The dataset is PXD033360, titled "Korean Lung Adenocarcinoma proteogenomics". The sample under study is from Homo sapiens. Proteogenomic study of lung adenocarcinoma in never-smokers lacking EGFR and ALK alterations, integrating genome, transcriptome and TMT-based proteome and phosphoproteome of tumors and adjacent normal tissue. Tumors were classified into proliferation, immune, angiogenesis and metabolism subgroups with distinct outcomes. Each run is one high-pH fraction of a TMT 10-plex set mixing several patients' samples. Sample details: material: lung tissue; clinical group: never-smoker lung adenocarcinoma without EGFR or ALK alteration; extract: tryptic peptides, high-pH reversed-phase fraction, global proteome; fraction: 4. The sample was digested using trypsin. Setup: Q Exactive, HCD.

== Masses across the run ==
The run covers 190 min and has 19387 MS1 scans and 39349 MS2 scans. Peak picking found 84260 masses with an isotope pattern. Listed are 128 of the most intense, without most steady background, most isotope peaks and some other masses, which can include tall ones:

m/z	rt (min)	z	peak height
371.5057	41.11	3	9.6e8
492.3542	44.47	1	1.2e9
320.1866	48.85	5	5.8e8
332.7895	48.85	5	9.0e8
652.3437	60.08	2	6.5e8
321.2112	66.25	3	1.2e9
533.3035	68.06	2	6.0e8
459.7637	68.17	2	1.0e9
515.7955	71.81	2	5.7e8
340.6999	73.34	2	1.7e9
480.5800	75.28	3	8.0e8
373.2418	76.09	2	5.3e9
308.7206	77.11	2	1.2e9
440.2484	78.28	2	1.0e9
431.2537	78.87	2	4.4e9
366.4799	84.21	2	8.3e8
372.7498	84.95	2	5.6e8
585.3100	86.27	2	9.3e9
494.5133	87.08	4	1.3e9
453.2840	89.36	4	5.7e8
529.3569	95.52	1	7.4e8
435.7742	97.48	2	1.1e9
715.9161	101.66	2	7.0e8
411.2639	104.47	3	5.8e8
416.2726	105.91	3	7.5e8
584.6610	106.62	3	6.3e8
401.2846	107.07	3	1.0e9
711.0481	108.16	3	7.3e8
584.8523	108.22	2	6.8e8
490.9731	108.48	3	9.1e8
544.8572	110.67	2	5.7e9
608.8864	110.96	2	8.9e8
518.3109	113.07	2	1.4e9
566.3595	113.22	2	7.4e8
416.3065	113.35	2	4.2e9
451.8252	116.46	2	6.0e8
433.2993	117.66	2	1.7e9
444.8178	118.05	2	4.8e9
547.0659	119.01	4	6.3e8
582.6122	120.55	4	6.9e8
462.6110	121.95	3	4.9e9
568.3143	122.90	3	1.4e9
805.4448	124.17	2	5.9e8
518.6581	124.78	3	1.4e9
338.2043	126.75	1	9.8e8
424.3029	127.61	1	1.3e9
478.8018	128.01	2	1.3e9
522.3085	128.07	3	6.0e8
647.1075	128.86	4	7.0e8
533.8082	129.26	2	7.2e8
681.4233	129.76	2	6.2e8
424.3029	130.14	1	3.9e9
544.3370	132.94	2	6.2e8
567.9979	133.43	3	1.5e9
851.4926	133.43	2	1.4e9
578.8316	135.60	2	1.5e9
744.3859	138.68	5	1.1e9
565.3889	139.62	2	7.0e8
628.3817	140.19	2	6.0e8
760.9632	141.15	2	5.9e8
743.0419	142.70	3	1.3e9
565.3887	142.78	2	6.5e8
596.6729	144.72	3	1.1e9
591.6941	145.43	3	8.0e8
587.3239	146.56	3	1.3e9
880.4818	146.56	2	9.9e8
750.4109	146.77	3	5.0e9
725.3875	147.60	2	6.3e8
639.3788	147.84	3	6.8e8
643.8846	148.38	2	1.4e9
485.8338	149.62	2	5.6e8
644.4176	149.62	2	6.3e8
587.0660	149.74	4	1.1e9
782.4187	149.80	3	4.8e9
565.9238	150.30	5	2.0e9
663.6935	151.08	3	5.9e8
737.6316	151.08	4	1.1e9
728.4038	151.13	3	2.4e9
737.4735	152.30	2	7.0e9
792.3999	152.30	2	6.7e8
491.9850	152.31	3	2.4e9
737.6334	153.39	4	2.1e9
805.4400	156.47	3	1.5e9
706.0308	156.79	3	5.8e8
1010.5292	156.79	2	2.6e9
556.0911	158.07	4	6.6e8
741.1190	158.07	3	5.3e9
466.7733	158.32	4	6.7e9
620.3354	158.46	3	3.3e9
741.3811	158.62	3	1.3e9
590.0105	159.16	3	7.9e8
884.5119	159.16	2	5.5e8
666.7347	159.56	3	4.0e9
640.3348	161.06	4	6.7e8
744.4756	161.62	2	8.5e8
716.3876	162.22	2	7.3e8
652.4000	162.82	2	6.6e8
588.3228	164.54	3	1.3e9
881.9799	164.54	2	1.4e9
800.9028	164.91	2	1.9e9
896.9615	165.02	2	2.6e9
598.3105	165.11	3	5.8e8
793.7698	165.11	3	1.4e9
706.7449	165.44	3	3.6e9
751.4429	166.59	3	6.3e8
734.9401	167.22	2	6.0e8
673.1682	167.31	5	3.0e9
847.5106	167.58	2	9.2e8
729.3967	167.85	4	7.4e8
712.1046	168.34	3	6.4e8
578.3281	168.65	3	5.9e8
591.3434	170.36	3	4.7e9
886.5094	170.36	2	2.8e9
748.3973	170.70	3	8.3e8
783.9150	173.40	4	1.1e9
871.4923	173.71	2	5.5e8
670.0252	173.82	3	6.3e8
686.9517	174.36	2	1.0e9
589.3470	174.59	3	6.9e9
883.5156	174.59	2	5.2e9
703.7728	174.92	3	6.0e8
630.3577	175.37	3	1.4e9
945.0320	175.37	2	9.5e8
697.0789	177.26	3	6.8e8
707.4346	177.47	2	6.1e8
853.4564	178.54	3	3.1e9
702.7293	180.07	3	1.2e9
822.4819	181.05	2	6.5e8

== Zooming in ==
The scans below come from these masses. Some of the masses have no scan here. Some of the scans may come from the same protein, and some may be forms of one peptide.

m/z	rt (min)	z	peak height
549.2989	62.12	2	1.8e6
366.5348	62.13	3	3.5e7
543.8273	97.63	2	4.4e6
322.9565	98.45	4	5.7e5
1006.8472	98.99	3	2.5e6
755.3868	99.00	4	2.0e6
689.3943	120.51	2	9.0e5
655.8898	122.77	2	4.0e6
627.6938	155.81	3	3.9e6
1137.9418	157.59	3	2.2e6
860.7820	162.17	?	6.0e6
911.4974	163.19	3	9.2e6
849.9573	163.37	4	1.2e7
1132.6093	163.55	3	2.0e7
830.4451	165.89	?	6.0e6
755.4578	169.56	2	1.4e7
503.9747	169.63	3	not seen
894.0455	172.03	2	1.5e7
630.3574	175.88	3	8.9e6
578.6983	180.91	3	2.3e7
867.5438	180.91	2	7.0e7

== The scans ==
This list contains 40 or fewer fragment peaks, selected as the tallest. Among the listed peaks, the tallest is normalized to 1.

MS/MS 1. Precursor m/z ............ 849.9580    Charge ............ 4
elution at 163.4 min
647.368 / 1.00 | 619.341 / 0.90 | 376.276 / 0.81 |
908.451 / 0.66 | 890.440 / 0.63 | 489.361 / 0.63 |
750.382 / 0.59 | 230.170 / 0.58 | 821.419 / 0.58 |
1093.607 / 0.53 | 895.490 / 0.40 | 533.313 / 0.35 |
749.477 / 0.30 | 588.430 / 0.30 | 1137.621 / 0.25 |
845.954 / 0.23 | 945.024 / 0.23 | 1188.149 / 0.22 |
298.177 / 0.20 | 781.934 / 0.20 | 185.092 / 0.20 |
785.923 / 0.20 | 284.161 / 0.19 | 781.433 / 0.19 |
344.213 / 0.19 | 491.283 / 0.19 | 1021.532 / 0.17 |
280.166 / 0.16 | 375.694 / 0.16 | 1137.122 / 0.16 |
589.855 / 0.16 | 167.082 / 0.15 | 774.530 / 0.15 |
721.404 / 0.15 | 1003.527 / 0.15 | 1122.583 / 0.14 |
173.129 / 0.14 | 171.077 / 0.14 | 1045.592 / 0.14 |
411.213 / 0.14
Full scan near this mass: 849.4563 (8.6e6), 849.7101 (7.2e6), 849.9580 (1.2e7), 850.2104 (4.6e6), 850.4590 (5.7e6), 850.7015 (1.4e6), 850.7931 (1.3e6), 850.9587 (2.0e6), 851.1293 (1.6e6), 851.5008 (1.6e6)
Putative peptide: (tmt)-NFQMASITSPSLVVEC(cam)GGERVESVVIK(tmt) as its M+2 isotope (prob. 0.99)
From: Myoferlin (MYOF, Q9NZM1)
Matched peaks:
  376.276 y(1)
  489.361 y(2)
  588.430 y(3)
  774.530 y(5)
  781.433 y(12)++
  845.954 y(13)++
  895.490 y(14)++
  945.024 y(15)++
  1093.607 y(18)++
  1137.122 y(19)++
  344.213 b(1)
  491.283 b(2)
  619.341 b(3)
  750.382 b(4)
  821.419 b(5)
  908.451 b(6)
  1021.532 b(7)
  1122.583 b(8)
  890.440 b(6)-H2O
  1003.527 b(7)-H2O
  167.082 internal SP-H2O
  185.092 internal SP
  280.166 internal PSL-H2O
  298.177 internal PSL
  230.170 intact tag
  781.934 y(12)++ isotope
  1137.621 y(19)++ isotope

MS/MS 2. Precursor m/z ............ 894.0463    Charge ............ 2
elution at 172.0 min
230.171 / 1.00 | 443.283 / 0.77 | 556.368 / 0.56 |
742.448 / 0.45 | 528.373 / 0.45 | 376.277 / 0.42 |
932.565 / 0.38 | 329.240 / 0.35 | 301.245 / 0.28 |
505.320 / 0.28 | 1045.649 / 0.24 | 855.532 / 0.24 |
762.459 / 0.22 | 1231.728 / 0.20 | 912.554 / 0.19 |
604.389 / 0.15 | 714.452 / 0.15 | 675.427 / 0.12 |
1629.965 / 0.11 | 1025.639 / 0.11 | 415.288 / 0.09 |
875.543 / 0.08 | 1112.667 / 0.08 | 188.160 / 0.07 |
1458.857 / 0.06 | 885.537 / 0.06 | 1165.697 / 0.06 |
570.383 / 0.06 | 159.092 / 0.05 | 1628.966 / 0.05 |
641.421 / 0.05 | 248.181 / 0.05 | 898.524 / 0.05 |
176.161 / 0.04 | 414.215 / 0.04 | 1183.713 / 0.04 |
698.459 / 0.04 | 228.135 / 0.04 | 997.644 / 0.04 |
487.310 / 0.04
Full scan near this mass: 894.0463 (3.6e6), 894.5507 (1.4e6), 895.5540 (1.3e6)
Putative peptide: (tmt)-VNIWLGLSAVEK(tmt) (prob. 0.99)
From: Myoferlin (MYOF, Q9NZM1)
Matched peaks:
  376.277 y(1)
  505.320 y(2)
  604.389 y(3)
  675.427 y(4)
  762.459 y(5)
  875.543 y(6)
  932.565 y(7)
  1045.649 y(8)
  1231.728 y(9)
  1458.857 y(11)
  329.240 b(1)
  443.283 b(2)
  556.368 b(3)
  742.448 b(4)
  855.532 b(5)
  912.554 b(6)
  1025.639 b(7)
  1112.667 b(8)
  1183.713 b(9)
  487.310 y(2)-H2O
  1165.697 b(9)-H2O
  301.245 a(1)
  415.288 a(2)
  528.373 a(3)
  714.452 a(4)
  997.644 a(7)
  885.537 precursor-NH3++
  228.135 internal NI
  414.215 internal NIW
  159.092 immonium W
  230.171 intact tag

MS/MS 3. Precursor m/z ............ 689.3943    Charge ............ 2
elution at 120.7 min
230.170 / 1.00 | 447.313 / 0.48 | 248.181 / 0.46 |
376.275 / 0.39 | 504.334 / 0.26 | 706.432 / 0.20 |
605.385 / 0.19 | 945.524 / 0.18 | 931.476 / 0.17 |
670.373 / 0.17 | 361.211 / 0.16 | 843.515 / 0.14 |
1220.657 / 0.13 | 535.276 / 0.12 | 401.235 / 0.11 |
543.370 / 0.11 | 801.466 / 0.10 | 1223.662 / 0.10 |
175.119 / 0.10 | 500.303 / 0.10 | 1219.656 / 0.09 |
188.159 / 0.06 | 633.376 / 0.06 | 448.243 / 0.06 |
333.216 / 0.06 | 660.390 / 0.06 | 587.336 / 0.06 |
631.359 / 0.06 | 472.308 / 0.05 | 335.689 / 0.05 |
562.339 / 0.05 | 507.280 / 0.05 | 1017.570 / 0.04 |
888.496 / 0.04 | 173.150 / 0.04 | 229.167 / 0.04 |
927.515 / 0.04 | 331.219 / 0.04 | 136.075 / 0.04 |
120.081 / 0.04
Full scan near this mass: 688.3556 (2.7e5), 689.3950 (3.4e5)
Putative peptide: (tmt)-MSSPLADAK(tmt) (prob. 0.99)
From: Nuclear pore complex protein Nup153 (NUP153, P49790)
Matched peaks:
  376.275 y(1)
  447.313 y(2)
  562.339 y(3)
  633.376 y(4)
  843.515 y(6)
  1017.570 y(8)
  361.211 b(1)
  448.243 b(2)
  535.276 b(3)
  931.476 b(7)
  333.216 a(1)
  507.280 a(3)
  230.170 intact tag

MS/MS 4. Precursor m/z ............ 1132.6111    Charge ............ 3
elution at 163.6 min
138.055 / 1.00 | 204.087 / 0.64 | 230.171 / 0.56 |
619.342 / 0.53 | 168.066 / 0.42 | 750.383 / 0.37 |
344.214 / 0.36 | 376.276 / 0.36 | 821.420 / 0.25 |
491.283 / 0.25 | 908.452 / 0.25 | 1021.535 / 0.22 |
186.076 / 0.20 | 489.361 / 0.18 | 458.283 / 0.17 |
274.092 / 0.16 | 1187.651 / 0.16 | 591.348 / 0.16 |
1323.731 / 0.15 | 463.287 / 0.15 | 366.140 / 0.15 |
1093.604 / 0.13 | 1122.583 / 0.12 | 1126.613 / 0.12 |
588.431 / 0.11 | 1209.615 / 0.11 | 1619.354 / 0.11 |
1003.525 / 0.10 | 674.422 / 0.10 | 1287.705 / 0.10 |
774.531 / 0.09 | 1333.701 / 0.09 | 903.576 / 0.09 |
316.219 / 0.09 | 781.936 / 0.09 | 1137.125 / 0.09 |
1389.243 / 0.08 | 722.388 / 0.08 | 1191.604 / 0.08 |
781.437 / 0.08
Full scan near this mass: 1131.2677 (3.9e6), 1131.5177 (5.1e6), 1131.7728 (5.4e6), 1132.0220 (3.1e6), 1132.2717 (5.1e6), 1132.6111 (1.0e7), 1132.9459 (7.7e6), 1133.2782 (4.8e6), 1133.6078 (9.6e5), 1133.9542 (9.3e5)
Putative peptide: (tmt)-NFQMASITSPSLVVEC(cam)GGERVESVVIK(tmt) as its M+1 isotope (prob. 0.99)
From: Myoferlin (MYOF, Q9NZM1)
Matched peaks:
  376.276 y(1)
  489.361 y(2)
  588.431 y(3)
  774.531 y(5)
  903.576 y(6)
  781.437 y(12)++
  1093.604 y(18)++
  1137.125 y(19)++
  1187.651 y(20)++
  1287.705 y(22)++
  344.214 b(1)
  491.283 b(2)
  619.342 b(3)
  750.383 b(4)
  821.420 b(5)
  908.452 b(6)
  1021.535 b(7)
  1122.583 b(8)
  1209.615 b(9)
  1003.525 b(7)-H2O
  1191.604 b(9)-H2O
  316.219 a(1)
  463.287 a(2)
  591.348 a(3)
  722.388 a(4)
  230.171 intact tag
  781.936 y(12)++ isotope

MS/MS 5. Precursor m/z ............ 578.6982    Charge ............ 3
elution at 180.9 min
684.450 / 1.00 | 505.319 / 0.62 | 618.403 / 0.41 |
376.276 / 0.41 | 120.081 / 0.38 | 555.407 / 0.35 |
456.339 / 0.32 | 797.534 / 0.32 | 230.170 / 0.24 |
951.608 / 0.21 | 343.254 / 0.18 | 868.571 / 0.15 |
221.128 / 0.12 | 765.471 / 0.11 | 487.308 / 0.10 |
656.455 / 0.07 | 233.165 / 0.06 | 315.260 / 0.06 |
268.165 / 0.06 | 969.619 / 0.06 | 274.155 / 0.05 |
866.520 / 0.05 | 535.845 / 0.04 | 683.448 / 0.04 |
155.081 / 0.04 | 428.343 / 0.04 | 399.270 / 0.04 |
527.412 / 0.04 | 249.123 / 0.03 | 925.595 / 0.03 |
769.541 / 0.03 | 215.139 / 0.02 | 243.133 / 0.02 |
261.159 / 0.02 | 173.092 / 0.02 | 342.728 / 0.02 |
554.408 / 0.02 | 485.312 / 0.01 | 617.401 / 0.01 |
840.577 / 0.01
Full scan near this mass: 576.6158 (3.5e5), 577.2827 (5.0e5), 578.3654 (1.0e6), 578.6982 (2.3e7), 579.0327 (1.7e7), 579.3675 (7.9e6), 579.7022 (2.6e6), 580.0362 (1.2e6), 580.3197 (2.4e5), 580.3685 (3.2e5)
Putative peptide: (tmt)-ILVELATFLEK(tmt) (prob. 0.99)
From: Myoferlin (MYOF, Q9NZM1)
Matched peaks:
  376.276 y(1)
  505.319 y(2)
  618.403 y(3)
  765.471 y(4)
  866.520 y(5)
  343.254 b(1)
  456.339 b(2)
  555.407 b(3)
  684.450 b(4)
  797.534 b(5)
  868.571 b(6)
  969.619 b(7)
  487.308 y(2)-H2O
  951.608 b(7)-H2O
  315.260 a(1)
  428.343 a(2)
  527.412 a(3)
  656.455 a(4)
  769.541 a(5)
  840.577 a(6)
  155.081 internal AT-H2O
  173.092 internal AT
  215.139 internal EL-CO
  221.128 internal TF-CO
  233.165 internal FL-CO
  243.133 internal EL
  249.123 internal TF
  261.159 internal FL
  120.081 immonium F
  230.170 intact tag

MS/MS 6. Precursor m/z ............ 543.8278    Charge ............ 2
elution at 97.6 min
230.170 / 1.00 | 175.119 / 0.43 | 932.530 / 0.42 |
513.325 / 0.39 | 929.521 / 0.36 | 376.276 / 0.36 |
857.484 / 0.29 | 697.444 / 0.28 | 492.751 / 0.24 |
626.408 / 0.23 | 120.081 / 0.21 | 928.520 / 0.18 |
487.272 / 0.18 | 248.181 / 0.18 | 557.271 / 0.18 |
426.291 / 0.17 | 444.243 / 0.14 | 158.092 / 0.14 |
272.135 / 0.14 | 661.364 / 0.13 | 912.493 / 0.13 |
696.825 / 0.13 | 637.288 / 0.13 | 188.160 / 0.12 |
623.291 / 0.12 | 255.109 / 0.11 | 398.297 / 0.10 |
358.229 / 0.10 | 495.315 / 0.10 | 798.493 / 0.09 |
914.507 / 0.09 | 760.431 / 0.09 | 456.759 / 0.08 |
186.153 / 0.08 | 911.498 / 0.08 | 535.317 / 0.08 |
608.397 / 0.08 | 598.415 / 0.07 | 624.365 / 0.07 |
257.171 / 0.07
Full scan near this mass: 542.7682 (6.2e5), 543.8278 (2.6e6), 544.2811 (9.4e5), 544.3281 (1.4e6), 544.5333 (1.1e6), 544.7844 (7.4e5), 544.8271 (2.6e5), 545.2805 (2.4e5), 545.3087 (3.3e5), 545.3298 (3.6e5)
Putative peptide: (tmt)-PVSIATNR (prob. 0.99)
From: Nuclear pore complex protein Nup153 (NUP153, P49790)
Matched peaks:
  175.119 y(1)
  661.364 y(6)
  760.431 y(7)
  426.291 b(2)
  513.325 b(3)
  626.408 b(4)
  697.444 b(5)
  798.493 b(6)
  158.092 y(1)-NH3
  272.135 y(2)-NH3
  495.315 b(3)-H2O
  608.397 b(4)-H2O
  398.297 a(2)
  598.415 a(4)
  535.317 precursor-NH3++
  230.170 intact tag

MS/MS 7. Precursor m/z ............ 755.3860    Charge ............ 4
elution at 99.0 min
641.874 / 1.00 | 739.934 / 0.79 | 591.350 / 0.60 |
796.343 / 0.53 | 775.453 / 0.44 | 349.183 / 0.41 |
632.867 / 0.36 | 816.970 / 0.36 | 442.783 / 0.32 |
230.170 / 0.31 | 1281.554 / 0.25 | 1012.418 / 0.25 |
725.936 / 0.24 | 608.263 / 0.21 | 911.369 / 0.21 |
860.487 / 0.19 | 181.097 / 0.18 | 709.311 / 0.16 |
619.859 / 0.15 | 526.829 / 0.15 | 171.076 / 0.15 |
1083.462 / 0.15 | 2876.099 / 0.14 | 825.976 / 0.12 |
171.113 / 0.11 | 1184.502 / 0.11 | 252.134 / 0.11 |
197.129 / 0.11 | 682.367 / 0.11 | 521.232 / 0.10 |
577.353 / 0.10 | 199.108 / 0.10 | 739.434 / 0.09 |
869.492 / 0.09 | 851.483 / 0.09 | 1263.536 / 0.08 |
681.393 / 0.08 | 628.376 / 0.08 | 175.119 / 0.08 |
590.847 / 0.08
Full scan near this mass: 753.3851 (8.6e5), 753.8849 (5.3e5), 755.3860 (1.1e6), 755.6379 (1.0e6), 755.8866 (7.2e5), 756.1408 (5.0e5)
Putative peptide: (tmt)-PAEK(tmt)PAETPVATSPTATDSTSGDSSR (prob. 0.99)
From: UV excision repair protein RAD23 homolog B (RAD23B, P54727)
Matched peaks:
  175.119 y(1)
  349.183 y(3)
  521.232 y(5)
  608.263 y(6)
  709.311 y(7)
  796.343 y(8)
  911.369 y(9)
  1012.418 y(10)
  1083.462 y(11)
  1184.502 y(12)
  1281.554 y(13)
  442.783 b(4)++
  526.829 b(6)++
  591.350 b(7)++
  641.874 b(8)++
  739.934 b(10)++
  775.453 b(11)++
  825.976 b(12)++
  869.492 b(13)++
  1263.536 y(13)-H2O
  632.867 b(8)-H2O++
  681.393 b(9)-H2O++
  816.970 b(12)-H2O++
  860.487 b(13)-H2O++
  171.113 internal VA
  181.097 internal TP-H2O
  197.129 internal PV
  199.108 internal TP
  230.170 intact tag

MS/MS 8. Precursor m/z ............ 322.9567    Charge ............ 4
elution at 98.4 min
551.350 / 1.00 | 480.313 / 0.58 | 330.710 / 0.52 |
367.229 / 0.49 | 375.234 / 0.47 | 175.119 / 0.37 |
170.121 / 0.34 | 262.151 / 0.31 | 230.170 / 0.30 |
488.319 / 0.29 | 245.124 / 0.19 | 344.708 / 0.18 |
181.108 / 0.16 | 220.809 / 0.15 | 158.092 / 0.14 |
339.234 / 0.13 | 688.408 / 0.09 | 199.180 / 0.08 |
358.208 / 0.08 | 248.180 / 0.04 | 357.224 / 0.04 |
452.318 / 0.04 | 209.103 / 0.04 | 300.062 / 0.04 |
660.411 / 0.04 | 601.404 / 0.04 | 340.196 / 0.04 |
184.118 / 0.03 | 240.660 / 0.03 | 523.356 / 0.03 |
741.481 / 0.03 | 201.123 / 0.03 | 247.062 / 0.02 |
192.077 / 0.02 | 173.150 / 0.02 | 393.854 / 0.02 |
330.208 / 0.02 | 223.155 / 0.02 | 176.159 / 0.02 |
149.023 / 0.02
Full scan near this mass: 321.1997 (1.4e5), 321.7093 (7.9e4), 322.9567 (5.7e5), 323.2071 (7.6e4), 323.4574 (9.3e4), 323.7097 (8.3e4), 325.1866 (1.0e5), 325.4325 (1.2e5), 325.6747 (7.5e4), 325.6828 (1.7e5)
Putative peptide: (tmt)-HLAHILLSR (prob. 0.99)
From: Transmembrane and coiled-coil domain-containing protein 4 (TMCO4, Q5TGY1)
Matched peaks:
  175.119 y(1)
  262.151 y(2)
  375.234 y(3)
  488.319 y(4)
  601.404 y(5)
  367.229 b(1)
  184.118 b(1)++
  480.313 b(2)
  240.660 b(2)++
  551.350 b(3)
  688.408 b(4)
  344.708 b(4)++
  158.092 y(1)-NH3
  245.124 y(2)-NH3
  357.224 y(3)-H2O
  358.208 y(3)-NH3
  339.234 a(1)
  452.318 a(2)
  523.356 a(3)
  660.411 a(4)
  181.108 internal AH-CO
  201.123 internal LS
  209.103 internal AH
  230.170 intact tag

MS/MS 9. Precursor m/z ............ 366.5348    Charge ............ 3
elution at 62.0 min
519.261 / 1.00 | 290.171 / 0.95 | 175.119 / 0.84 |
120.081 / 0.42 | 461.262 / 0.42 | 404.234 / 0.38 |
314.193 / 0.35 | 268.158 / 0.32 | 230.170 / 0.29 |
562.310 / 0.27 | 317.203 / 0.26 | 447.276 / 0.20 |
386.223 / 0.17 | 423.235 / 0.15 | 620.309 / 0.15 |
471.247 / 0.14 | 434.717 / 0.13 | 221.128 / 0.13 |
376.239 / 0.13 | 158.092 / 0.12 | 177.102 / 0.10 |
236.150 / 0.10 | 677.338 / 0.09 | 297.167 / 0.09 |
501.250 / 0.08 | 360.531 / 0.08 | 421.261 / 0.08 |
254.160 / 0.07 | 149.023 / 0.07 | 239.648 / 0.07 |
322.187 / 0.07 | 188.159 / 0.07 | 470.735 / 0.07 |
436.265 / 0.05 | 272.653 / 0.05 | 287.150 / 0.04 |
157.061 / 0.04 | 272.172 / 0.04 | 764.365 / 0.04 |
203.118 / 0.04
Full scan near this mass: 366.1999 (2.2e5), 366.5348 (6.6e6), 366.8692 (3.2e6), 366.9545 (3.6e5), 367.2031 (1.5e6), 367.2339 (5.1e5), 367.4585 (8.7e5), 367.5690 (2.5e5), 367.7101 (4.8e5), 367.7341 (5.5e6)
Putative peptide: (tmt)-SSDTFRR (prob. 0.95)
From: Myoferlin (MYOF, Q9NZM1)
Matched peaks:
  175.119 y(1)
  239.648 y(3)++
  290.171 y(4)++
  317.203 b(1)
  404.234 b(2)
  519.261 b(3)
  620.309 b(4)
  158.092 y(1)-NH3
  314.193 y(2)-NH3
  461.262 y(3)-NH3
  562.310 y(4)-NH3
  677.338 y(5)-NH3
  764.365 y(6)-NH3
  386.223 b(2)-H2O
  501.250 b(3)-H2O
  376.239 a(2)
  360.531 precursor-H2O+++
  120.081 immonium F
  230.170 intact tag

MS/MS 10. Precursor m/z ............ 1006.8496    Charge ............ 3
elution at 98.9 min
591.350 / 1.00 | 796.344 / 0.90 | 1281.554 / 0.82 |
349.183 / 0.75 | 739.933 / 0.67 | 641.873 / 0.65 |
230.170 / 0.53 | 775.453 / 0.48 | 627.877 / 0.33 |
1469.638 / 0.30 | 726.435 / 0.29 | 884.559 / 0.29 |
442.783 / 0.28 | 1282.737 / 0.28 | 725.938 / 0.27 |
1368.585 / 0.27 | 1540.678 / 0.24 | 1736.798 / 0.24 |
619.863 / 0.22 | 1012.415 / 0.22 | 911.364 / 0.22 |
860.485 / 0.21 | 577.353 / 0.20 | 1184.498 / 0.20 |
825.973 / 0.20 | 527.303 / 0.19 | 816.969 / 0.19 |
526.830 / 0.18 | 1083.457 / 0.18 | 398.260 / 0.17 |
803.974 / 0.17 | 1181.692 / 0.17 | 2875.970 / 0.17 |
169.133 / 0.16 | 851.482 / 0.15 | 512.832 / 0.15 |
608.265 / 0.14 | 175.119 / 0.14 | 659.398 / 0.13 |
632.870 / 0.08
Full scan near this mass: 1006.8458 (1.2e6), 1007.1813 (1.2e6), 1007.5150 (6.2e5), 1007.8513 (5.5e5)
The same neutral mass as scan 7, at another charge and at about the same time. Recurring here: that scan's y(3), y(6), y(8), y(9), y(10), y(11), y(12) and y(13).
Putative peptide: (tmt)-PAEK(tmt)PAETPVATSPTATDSTSGDSSR (prob. 0.99)
From: UV excision repair protein RAD23 homolog B (RAD23B, P54727)
Matched peaks:
  175.119 y(1)
  349.183 y(3)
  608.265 y(6)
  796.344 y(8)
  911.364 y(9)
  1012.415 y(10)
  1083.457 y(11)
  1184.498 y(12)
  1281.554 y(13)
  1368.585 y(14)
  1469.638 y(15)
  1540.678 y(16)
  1736.798 y(18)
  398.260 b(2)
  527.303 b(3)
  884.559 b(4)
  442.783 b(4)++
  526.830 b(6)++
  1181.692 b(7)
  591.350 b(7)++
  1282.737 b(8)
  641.873 b(8)++
  739.933 b(10)++
  775.453 b(11)++
  825.973 b(12)++
  632.870 b(8)-H2O++
  816.969 b(12)-H2O++
  860.485 b(13)-H2O++
  230.170 intact tag

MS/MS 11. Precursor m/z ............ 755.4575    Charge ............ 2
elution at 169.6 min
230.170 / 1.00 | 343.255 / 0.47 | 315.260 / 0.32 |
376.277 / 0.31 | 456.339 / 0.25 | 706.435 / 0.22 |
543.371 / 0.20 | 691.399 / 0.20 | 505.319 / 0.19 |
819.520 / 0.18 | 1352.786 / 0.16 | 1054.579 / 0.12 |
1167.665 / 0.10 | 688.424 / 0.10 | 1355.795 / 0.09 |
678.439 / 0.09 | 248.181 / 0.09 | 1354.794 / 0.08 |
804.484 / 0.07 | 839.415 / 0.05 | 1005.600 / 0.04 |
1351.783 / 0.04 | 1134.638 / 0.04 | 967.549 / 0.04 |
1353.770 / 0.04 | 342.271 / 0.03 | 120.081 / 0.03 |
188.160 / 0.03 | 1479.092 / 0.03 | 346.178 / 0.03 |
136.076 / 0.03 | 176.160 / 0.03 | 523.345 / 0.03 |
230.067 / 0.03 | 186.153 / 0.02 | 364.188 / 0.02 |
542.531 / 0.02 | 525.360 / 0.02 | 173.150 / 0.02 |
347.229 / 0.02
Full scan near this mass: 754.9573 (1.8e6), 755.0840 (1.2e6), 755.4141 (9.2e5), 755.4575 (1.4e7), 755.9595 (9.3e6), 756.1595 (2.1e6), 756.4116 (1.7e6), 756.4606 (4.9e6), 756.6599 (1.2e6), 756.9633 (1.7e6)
Putative peptide: (tmt)-IISYLWEK(tmt) (prob. 0.99)
From: Dyslexia-associated protein KIAA0319-like protein (KIAA0319L, Q8IZA0)
Matched peaks:
  376.277 y(1)
  505.319 y(2)
  691.399 y(3)
  804.484 y(4)
  967.549 y(5)
  1054.579 y(6)
  1167.665 y(7)
  343.255 b(1)
  456.339 b(2)
  543.371 b(3)
  706.435 b(4)
  819.520 b(5)
  1005.600 b(6)
  1134.638 b(7)
  525.360 b(3)-H2O
  688.424 b(4)-H2O
  315.260 a(1)
  678.439 a(4)
  346.178 internal ISY-H2O
  364.188 internal ISY
  136.076 immonium Y
  230.170 intact tag

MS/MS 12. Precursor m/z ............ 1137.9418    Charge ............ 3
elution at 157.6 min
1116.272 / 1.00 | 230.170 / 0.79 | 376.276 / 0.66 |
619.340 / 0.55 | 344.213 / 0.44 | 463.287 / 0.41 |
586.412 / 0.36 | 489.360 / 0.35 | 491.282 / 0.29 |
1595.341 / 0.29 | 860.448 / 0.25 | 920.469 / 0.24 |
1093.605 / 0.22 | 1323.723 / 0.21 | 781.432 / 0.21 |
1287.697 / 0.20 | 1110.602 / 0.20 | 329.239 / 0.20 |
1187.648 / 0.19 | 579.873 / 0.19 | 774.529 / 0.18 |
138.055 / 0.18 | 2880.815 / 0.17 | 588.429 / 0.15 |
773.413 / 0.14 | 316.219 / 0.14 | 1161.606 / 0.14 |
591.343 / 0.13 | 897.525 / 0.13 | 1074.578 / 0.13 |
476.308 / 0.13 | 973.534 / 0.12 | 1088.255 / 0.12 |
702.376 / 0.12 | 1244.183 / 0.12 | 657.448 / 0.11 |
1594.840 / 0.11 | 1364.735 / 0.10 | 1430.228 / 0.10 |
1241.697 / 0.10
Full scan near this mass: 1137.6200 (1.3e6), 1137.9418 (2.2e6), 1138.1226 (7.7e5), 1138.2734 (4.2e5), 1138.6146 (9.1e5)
Putative peptide: (tmt)-NFQM(ox)ASITSPSLVVEC(cam)GGERVESVVIK(tmt) as its M+1 isotope (prob. 0.99)
From: Myoferlin (MYOF, Q9NZM1)
Matched peaks:
  376.276 y(1)
  489.360 y(2)
  588.429 y(3)
  774.529 y(5)
  579.873 y(8)++
  781.432 y(12)++
  1093.605 y(18)++
  1187.648 y(20)++
  1244.183 y(21)++
  1287.697 y(22)++
  344.213 b(1)
  491.282 b(2)
  619.340 b(3)
  702.376 b(4)-CH4SO
  773.413 b(5)-CH4SO
  860.448 b(6)-CH4SO
  973.534 b(7)-CH4SO
  1074.578 b(8)-CH4SO
  1161.606 b(9)-CH4SO
  316.219 a(1)
  463.287 a(2)
  591.343 a(3)
  1116.272 precursor-CH4SO+++
  230.170 intact tag

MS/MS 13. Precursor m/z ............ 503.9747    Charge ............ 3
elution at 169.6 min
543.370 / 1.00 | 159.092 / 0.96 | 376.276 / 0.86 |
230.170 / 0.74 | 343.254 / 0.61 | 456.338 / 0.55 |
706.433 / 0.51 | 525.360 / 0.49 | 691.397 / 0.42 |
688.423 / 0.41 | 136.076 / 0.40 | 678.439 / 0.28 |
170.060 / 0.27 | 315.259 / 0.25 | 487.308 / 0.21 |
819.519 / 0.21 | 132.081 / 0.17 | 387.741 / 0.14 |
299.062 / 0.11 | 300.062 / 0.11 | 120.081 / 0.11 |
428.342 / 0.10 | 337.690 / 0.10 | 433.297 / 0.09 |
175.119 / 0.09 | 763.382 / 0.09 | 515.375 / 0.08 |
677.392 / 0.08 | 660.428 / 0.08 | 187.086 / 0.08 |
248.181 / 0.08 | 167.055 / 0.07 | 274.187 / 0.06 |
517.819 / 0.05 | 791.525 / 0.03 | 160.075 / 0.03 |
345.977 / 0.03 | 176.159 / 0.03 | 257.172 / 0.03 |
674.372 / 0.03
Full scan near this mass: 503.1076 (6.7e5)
Same neutral mass as scan 11, at another charge and at about the same time. Shared peaks include scan 11's b(1), b(2), b(3), b(4), b(5), y(1) and y(3).
Putative peptide: (tmt)-IISYLWEK(tmt) (prob. 0.98)
From: Dyslexia-associated protein KIAA0319-like protein (KIAA0319L, Q8IZA0)
Matched peaks:
  376.276 y(1)
  691.397 y(3)
  343.254 b(1)
  456.338 b(2)
  543.370 b(3)
  706.433 b(4)
  819.519 b(5)
  487.308 y(2)-H2O
  674.372 y(3)-NH3
  337.690 y(3)-NH3++
  525.360 b(3)-H2O
  688.423 b(4)-H2O
  315.259 a(1)
  428.342 a(2)
  515.375 a(3)
  678.439 a(4)
  791.525 a(5)
  136.076 immonium Y
  159.092 immonium W
  230.170 intact tag

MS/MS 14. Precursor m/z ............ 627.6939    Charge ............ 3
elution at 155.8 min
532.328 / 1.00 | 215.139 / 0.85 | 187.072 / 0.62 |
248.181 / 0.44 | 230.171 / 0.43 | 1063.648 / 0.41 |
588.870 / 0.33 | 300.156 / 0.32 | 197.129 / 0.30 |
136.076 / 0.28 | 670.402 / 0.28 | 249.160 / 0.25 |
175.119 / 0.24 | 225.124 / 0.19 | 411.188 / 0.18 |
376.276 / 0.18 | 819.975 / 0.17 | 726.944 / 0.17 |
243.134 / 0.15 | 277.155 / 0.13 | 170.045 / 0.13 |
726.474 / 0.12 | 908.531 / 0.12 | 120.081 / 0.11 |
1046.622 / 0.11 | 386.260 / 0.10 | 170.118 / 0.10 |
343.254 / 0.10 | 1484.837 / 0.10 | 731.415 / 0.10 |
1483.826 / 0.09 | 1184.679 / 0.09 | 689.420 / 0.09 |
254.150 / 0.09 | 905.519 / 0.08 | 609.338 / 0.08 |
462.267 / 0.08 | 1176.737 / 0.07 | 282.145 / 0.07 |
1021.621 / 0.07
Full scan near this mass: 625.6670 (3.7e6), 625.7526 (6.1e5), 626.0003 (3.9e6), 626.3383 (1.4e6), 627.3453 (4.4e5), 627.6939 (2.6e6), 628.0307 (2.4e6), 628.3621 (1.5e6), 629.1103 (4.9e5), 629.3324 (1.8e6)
Putative peptide: EIGELYLPK(tmt)FSISR (prob. 0.99)
From: Alpha-1-antichymotrypsin (SERPINA3, P01011)
Matched peaks:
  175.119 y(1)
  462.267 y(4)
  609.338 y(5)
  1063.648 y(7)
  532.328 y(7)++
  1176.737 y(8)
  588.870 y(8)++
  670.402 y(9)++
  726.944 y(10)++
  819.975 y(12)++
  243.134 b(2)
  300.156 b(3)
  1046.622 y(7)-NH3
  225.124 b(2)-H2O
  282.145 b(3)-H2O
  411.188 b(4)-H2O
  215.139 a(2)
  187.072 internal GE
  249.160 internal LY-CO
  277.155 internal LY
  689.420 internal PK(tmt)FS
  120.081 immonium F
  136.076 immonium Y
  230.171 intact tag

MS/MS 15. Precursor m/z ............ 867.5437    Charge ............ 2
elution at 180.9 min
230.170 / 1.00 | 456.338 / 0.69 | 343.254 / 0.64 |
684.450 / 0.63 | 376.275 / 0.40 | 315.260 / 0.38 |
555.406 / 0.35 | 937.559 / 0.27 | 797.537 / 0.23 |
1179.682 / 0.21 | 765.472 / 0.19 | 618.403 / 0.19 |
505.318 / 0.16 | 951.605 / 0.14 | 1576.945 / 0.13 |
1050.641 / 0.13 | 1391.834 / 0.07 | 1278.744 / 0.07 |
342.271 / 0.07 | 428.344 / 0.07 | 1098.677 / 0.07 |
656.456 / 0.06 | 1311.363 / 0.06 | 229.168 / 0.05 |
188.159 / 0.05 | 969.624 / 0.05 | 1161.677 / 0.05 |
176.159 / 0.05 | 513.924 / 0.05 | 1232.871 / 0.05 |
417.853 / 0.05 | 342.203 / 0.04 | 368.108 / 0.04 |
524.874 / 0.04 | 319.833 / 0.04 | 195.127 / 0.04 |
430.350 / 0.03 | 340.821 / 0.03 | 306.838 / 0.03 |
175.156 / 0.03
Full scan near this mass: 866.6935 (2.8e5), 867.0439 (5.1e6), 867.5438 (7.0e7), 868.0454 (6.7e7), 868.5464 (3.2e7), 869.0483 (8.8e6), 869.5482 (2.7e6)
The same neutral mass as scan 5, in a different charge state and at about the same time. Recurring here: scan 5's b(3), b(4), b(5), b(7), y(1), y(2), y(3) and y(4).
Putative peptide: (tmt)-ILVELATFLEK(tmt) (prob. 0.99)
From: Myoferlin (MYOF, Q9NZM1)
Matched peaks:
  376.275 y(1)
  505.318 y(2)
  618.403 y(3)
  765.472 y(4)
  937.559 y(6)
  1050.641 y(7)
  1179.682 y(8)
  1278.744 y(9)
  1391.834 y(10)
  343.254 b(1)
  456.338 b(2)
  555.406 b(3)
  684.450 b(4)
  797.537 b(5)
  969.624 b(7)
  1161.677 y(8)-H2O
  951.605 b(7)-H2O
  1098.677 b(8)-H2O
  315.260 a(1)
  428.344 a(2)
  656.456 a(4)
  342.203 internal LVE
  230.170 intact tag

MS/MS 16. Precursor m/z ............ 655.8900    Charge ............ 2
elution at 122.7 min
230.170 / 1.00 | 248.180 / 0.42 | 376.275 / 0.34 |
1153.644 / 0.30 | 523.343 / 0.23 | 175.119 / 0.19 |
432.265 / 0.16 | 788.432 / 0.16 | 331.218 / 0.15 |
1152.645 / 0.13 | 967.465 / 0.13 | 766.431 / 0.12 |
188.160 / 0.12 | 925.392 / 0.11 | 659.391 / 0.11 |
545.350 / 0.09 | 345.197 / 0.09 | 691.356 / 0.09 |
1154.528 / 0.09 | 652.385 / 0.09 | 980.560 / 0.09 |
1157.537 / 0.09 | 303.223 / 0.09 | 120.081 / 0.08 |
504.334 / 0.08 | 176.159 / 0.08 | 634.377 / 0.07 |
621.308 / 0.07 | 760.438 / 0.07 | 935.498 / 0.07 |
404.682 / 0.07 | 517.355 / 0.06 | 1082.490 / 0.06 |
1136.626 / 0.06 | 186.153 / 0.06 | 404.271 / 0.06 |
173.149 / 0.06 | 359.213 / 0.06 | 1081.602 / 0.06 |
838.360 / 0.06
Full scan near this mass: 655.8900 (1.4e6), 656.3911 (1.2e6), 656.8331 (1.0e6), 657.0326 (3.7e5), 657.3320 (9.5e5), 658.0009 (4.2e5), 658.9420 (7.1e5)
Putative peptide: (tmt)-TTLNEFK(tmt) (prob. 0.99)
From: Serine/threonine-protein kinase RIO3 (RIOK3, O14730)
Matched peaks:
  376.275 y(1)
  523.343 y(2)
  652.385 y(3)
  766.431 y(4)
  980.560 y(6)
  331.218 b(1)
  432.265 b(2)
  545.350 b(3)
  659.391 b(4)
  788.432 b(5)
  935.498 b(6)
  634.377 y(3)-H2O
  303.223 a(1)
  404.271 a(2)
  517.355 a(3)
  760.438 a(5)
  120.081 immonium F
  230.170 intact tag

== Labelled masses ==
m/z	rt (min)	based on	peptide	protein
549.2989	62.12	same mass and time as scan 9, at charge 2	(tmt)-SSDTFRR	MYOF
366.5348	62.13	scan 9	(tmt)-SSDTFRR	MYOF
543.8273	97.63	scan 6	(tmt)-PVSIATNR	NUP153
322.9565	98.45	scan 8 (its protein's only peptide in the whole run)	(tmt)-HLAHILLSR	TMCO4 (rests on one peptide)
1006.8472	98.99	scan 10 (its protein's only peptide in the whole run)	(tmt)-PAEK(tmt)PAETPVATSPTATDSTSGDSSR	RAD23B (rests on one peptide)
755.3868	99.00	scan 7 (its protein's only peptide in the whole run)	(tmt)-PAEK(tmt)PAETPVATSPTATDSTSGDSSR	RAD23B (rests on one peptide)
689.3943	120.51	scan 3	(tmt)-MSSPLADAK(tmt)	NUP153
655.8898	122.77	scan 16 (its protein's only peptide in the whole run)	(tmt)-TTLNEFK(tmt)	RIOK3 (rests on one peptide)
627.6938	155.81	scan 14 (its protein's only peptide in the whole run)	EIGELYLPK(tmt)FSISR	SERPINA3 (rests on one peptide)
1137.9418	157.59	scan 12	(tmt)-NFQM(ox)ASITSPSLVVEC(cam)GGERVESVVIK(tmt) as its M+1 isotope	MYOF
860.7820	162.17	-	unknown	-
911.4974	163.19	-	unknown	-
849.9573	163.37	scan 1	(tmt)-NFQMASITSPSLVVEC(cam)GGERVESVVIK(tmt) as its M+2 isotope	MYOF
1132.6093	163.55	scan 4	(tmt)-NFQMASITSPSLVVEC(cam)GGERVESVVIK(tmt) as its M+1 isotope	MYOF
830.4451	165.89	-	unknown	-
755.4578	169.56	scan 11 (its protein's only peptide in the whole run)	(tmt)-IISYLWEK(tmt)	KIAA0319L (rests on one peptide)
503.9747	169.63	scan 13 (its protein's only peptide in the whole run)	(tmt)-IISYLWEK(tmt)	KIAA0319L (rests on one peptide)
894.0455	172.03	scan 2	(tmt)-VNIWLGLSAVEK(tmt)	MYOF
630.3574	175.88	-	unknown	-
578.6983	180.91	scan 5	(tmt)-ILVELATFLEK(tmt)	MYOF
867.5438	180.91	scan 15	(tmt)-ILVELATFLEK(tmt)	MYOF

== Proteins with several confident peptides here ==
- Scans 1, 2, 4, 5, 9, 12 and 15: 4 peptides of Myoferlin (MYOF, Q9NZM1). These scans cover residues 537-547, 836-847, 1067-1073 and 1318-1344 of its 2061 residues.
- Scans 3 and 6: 2 peptides of Nuclear pore complex protein Nup153 (NUP153, P49790). These scans cover residues 318-326 and 372-379 of its 1475 residues.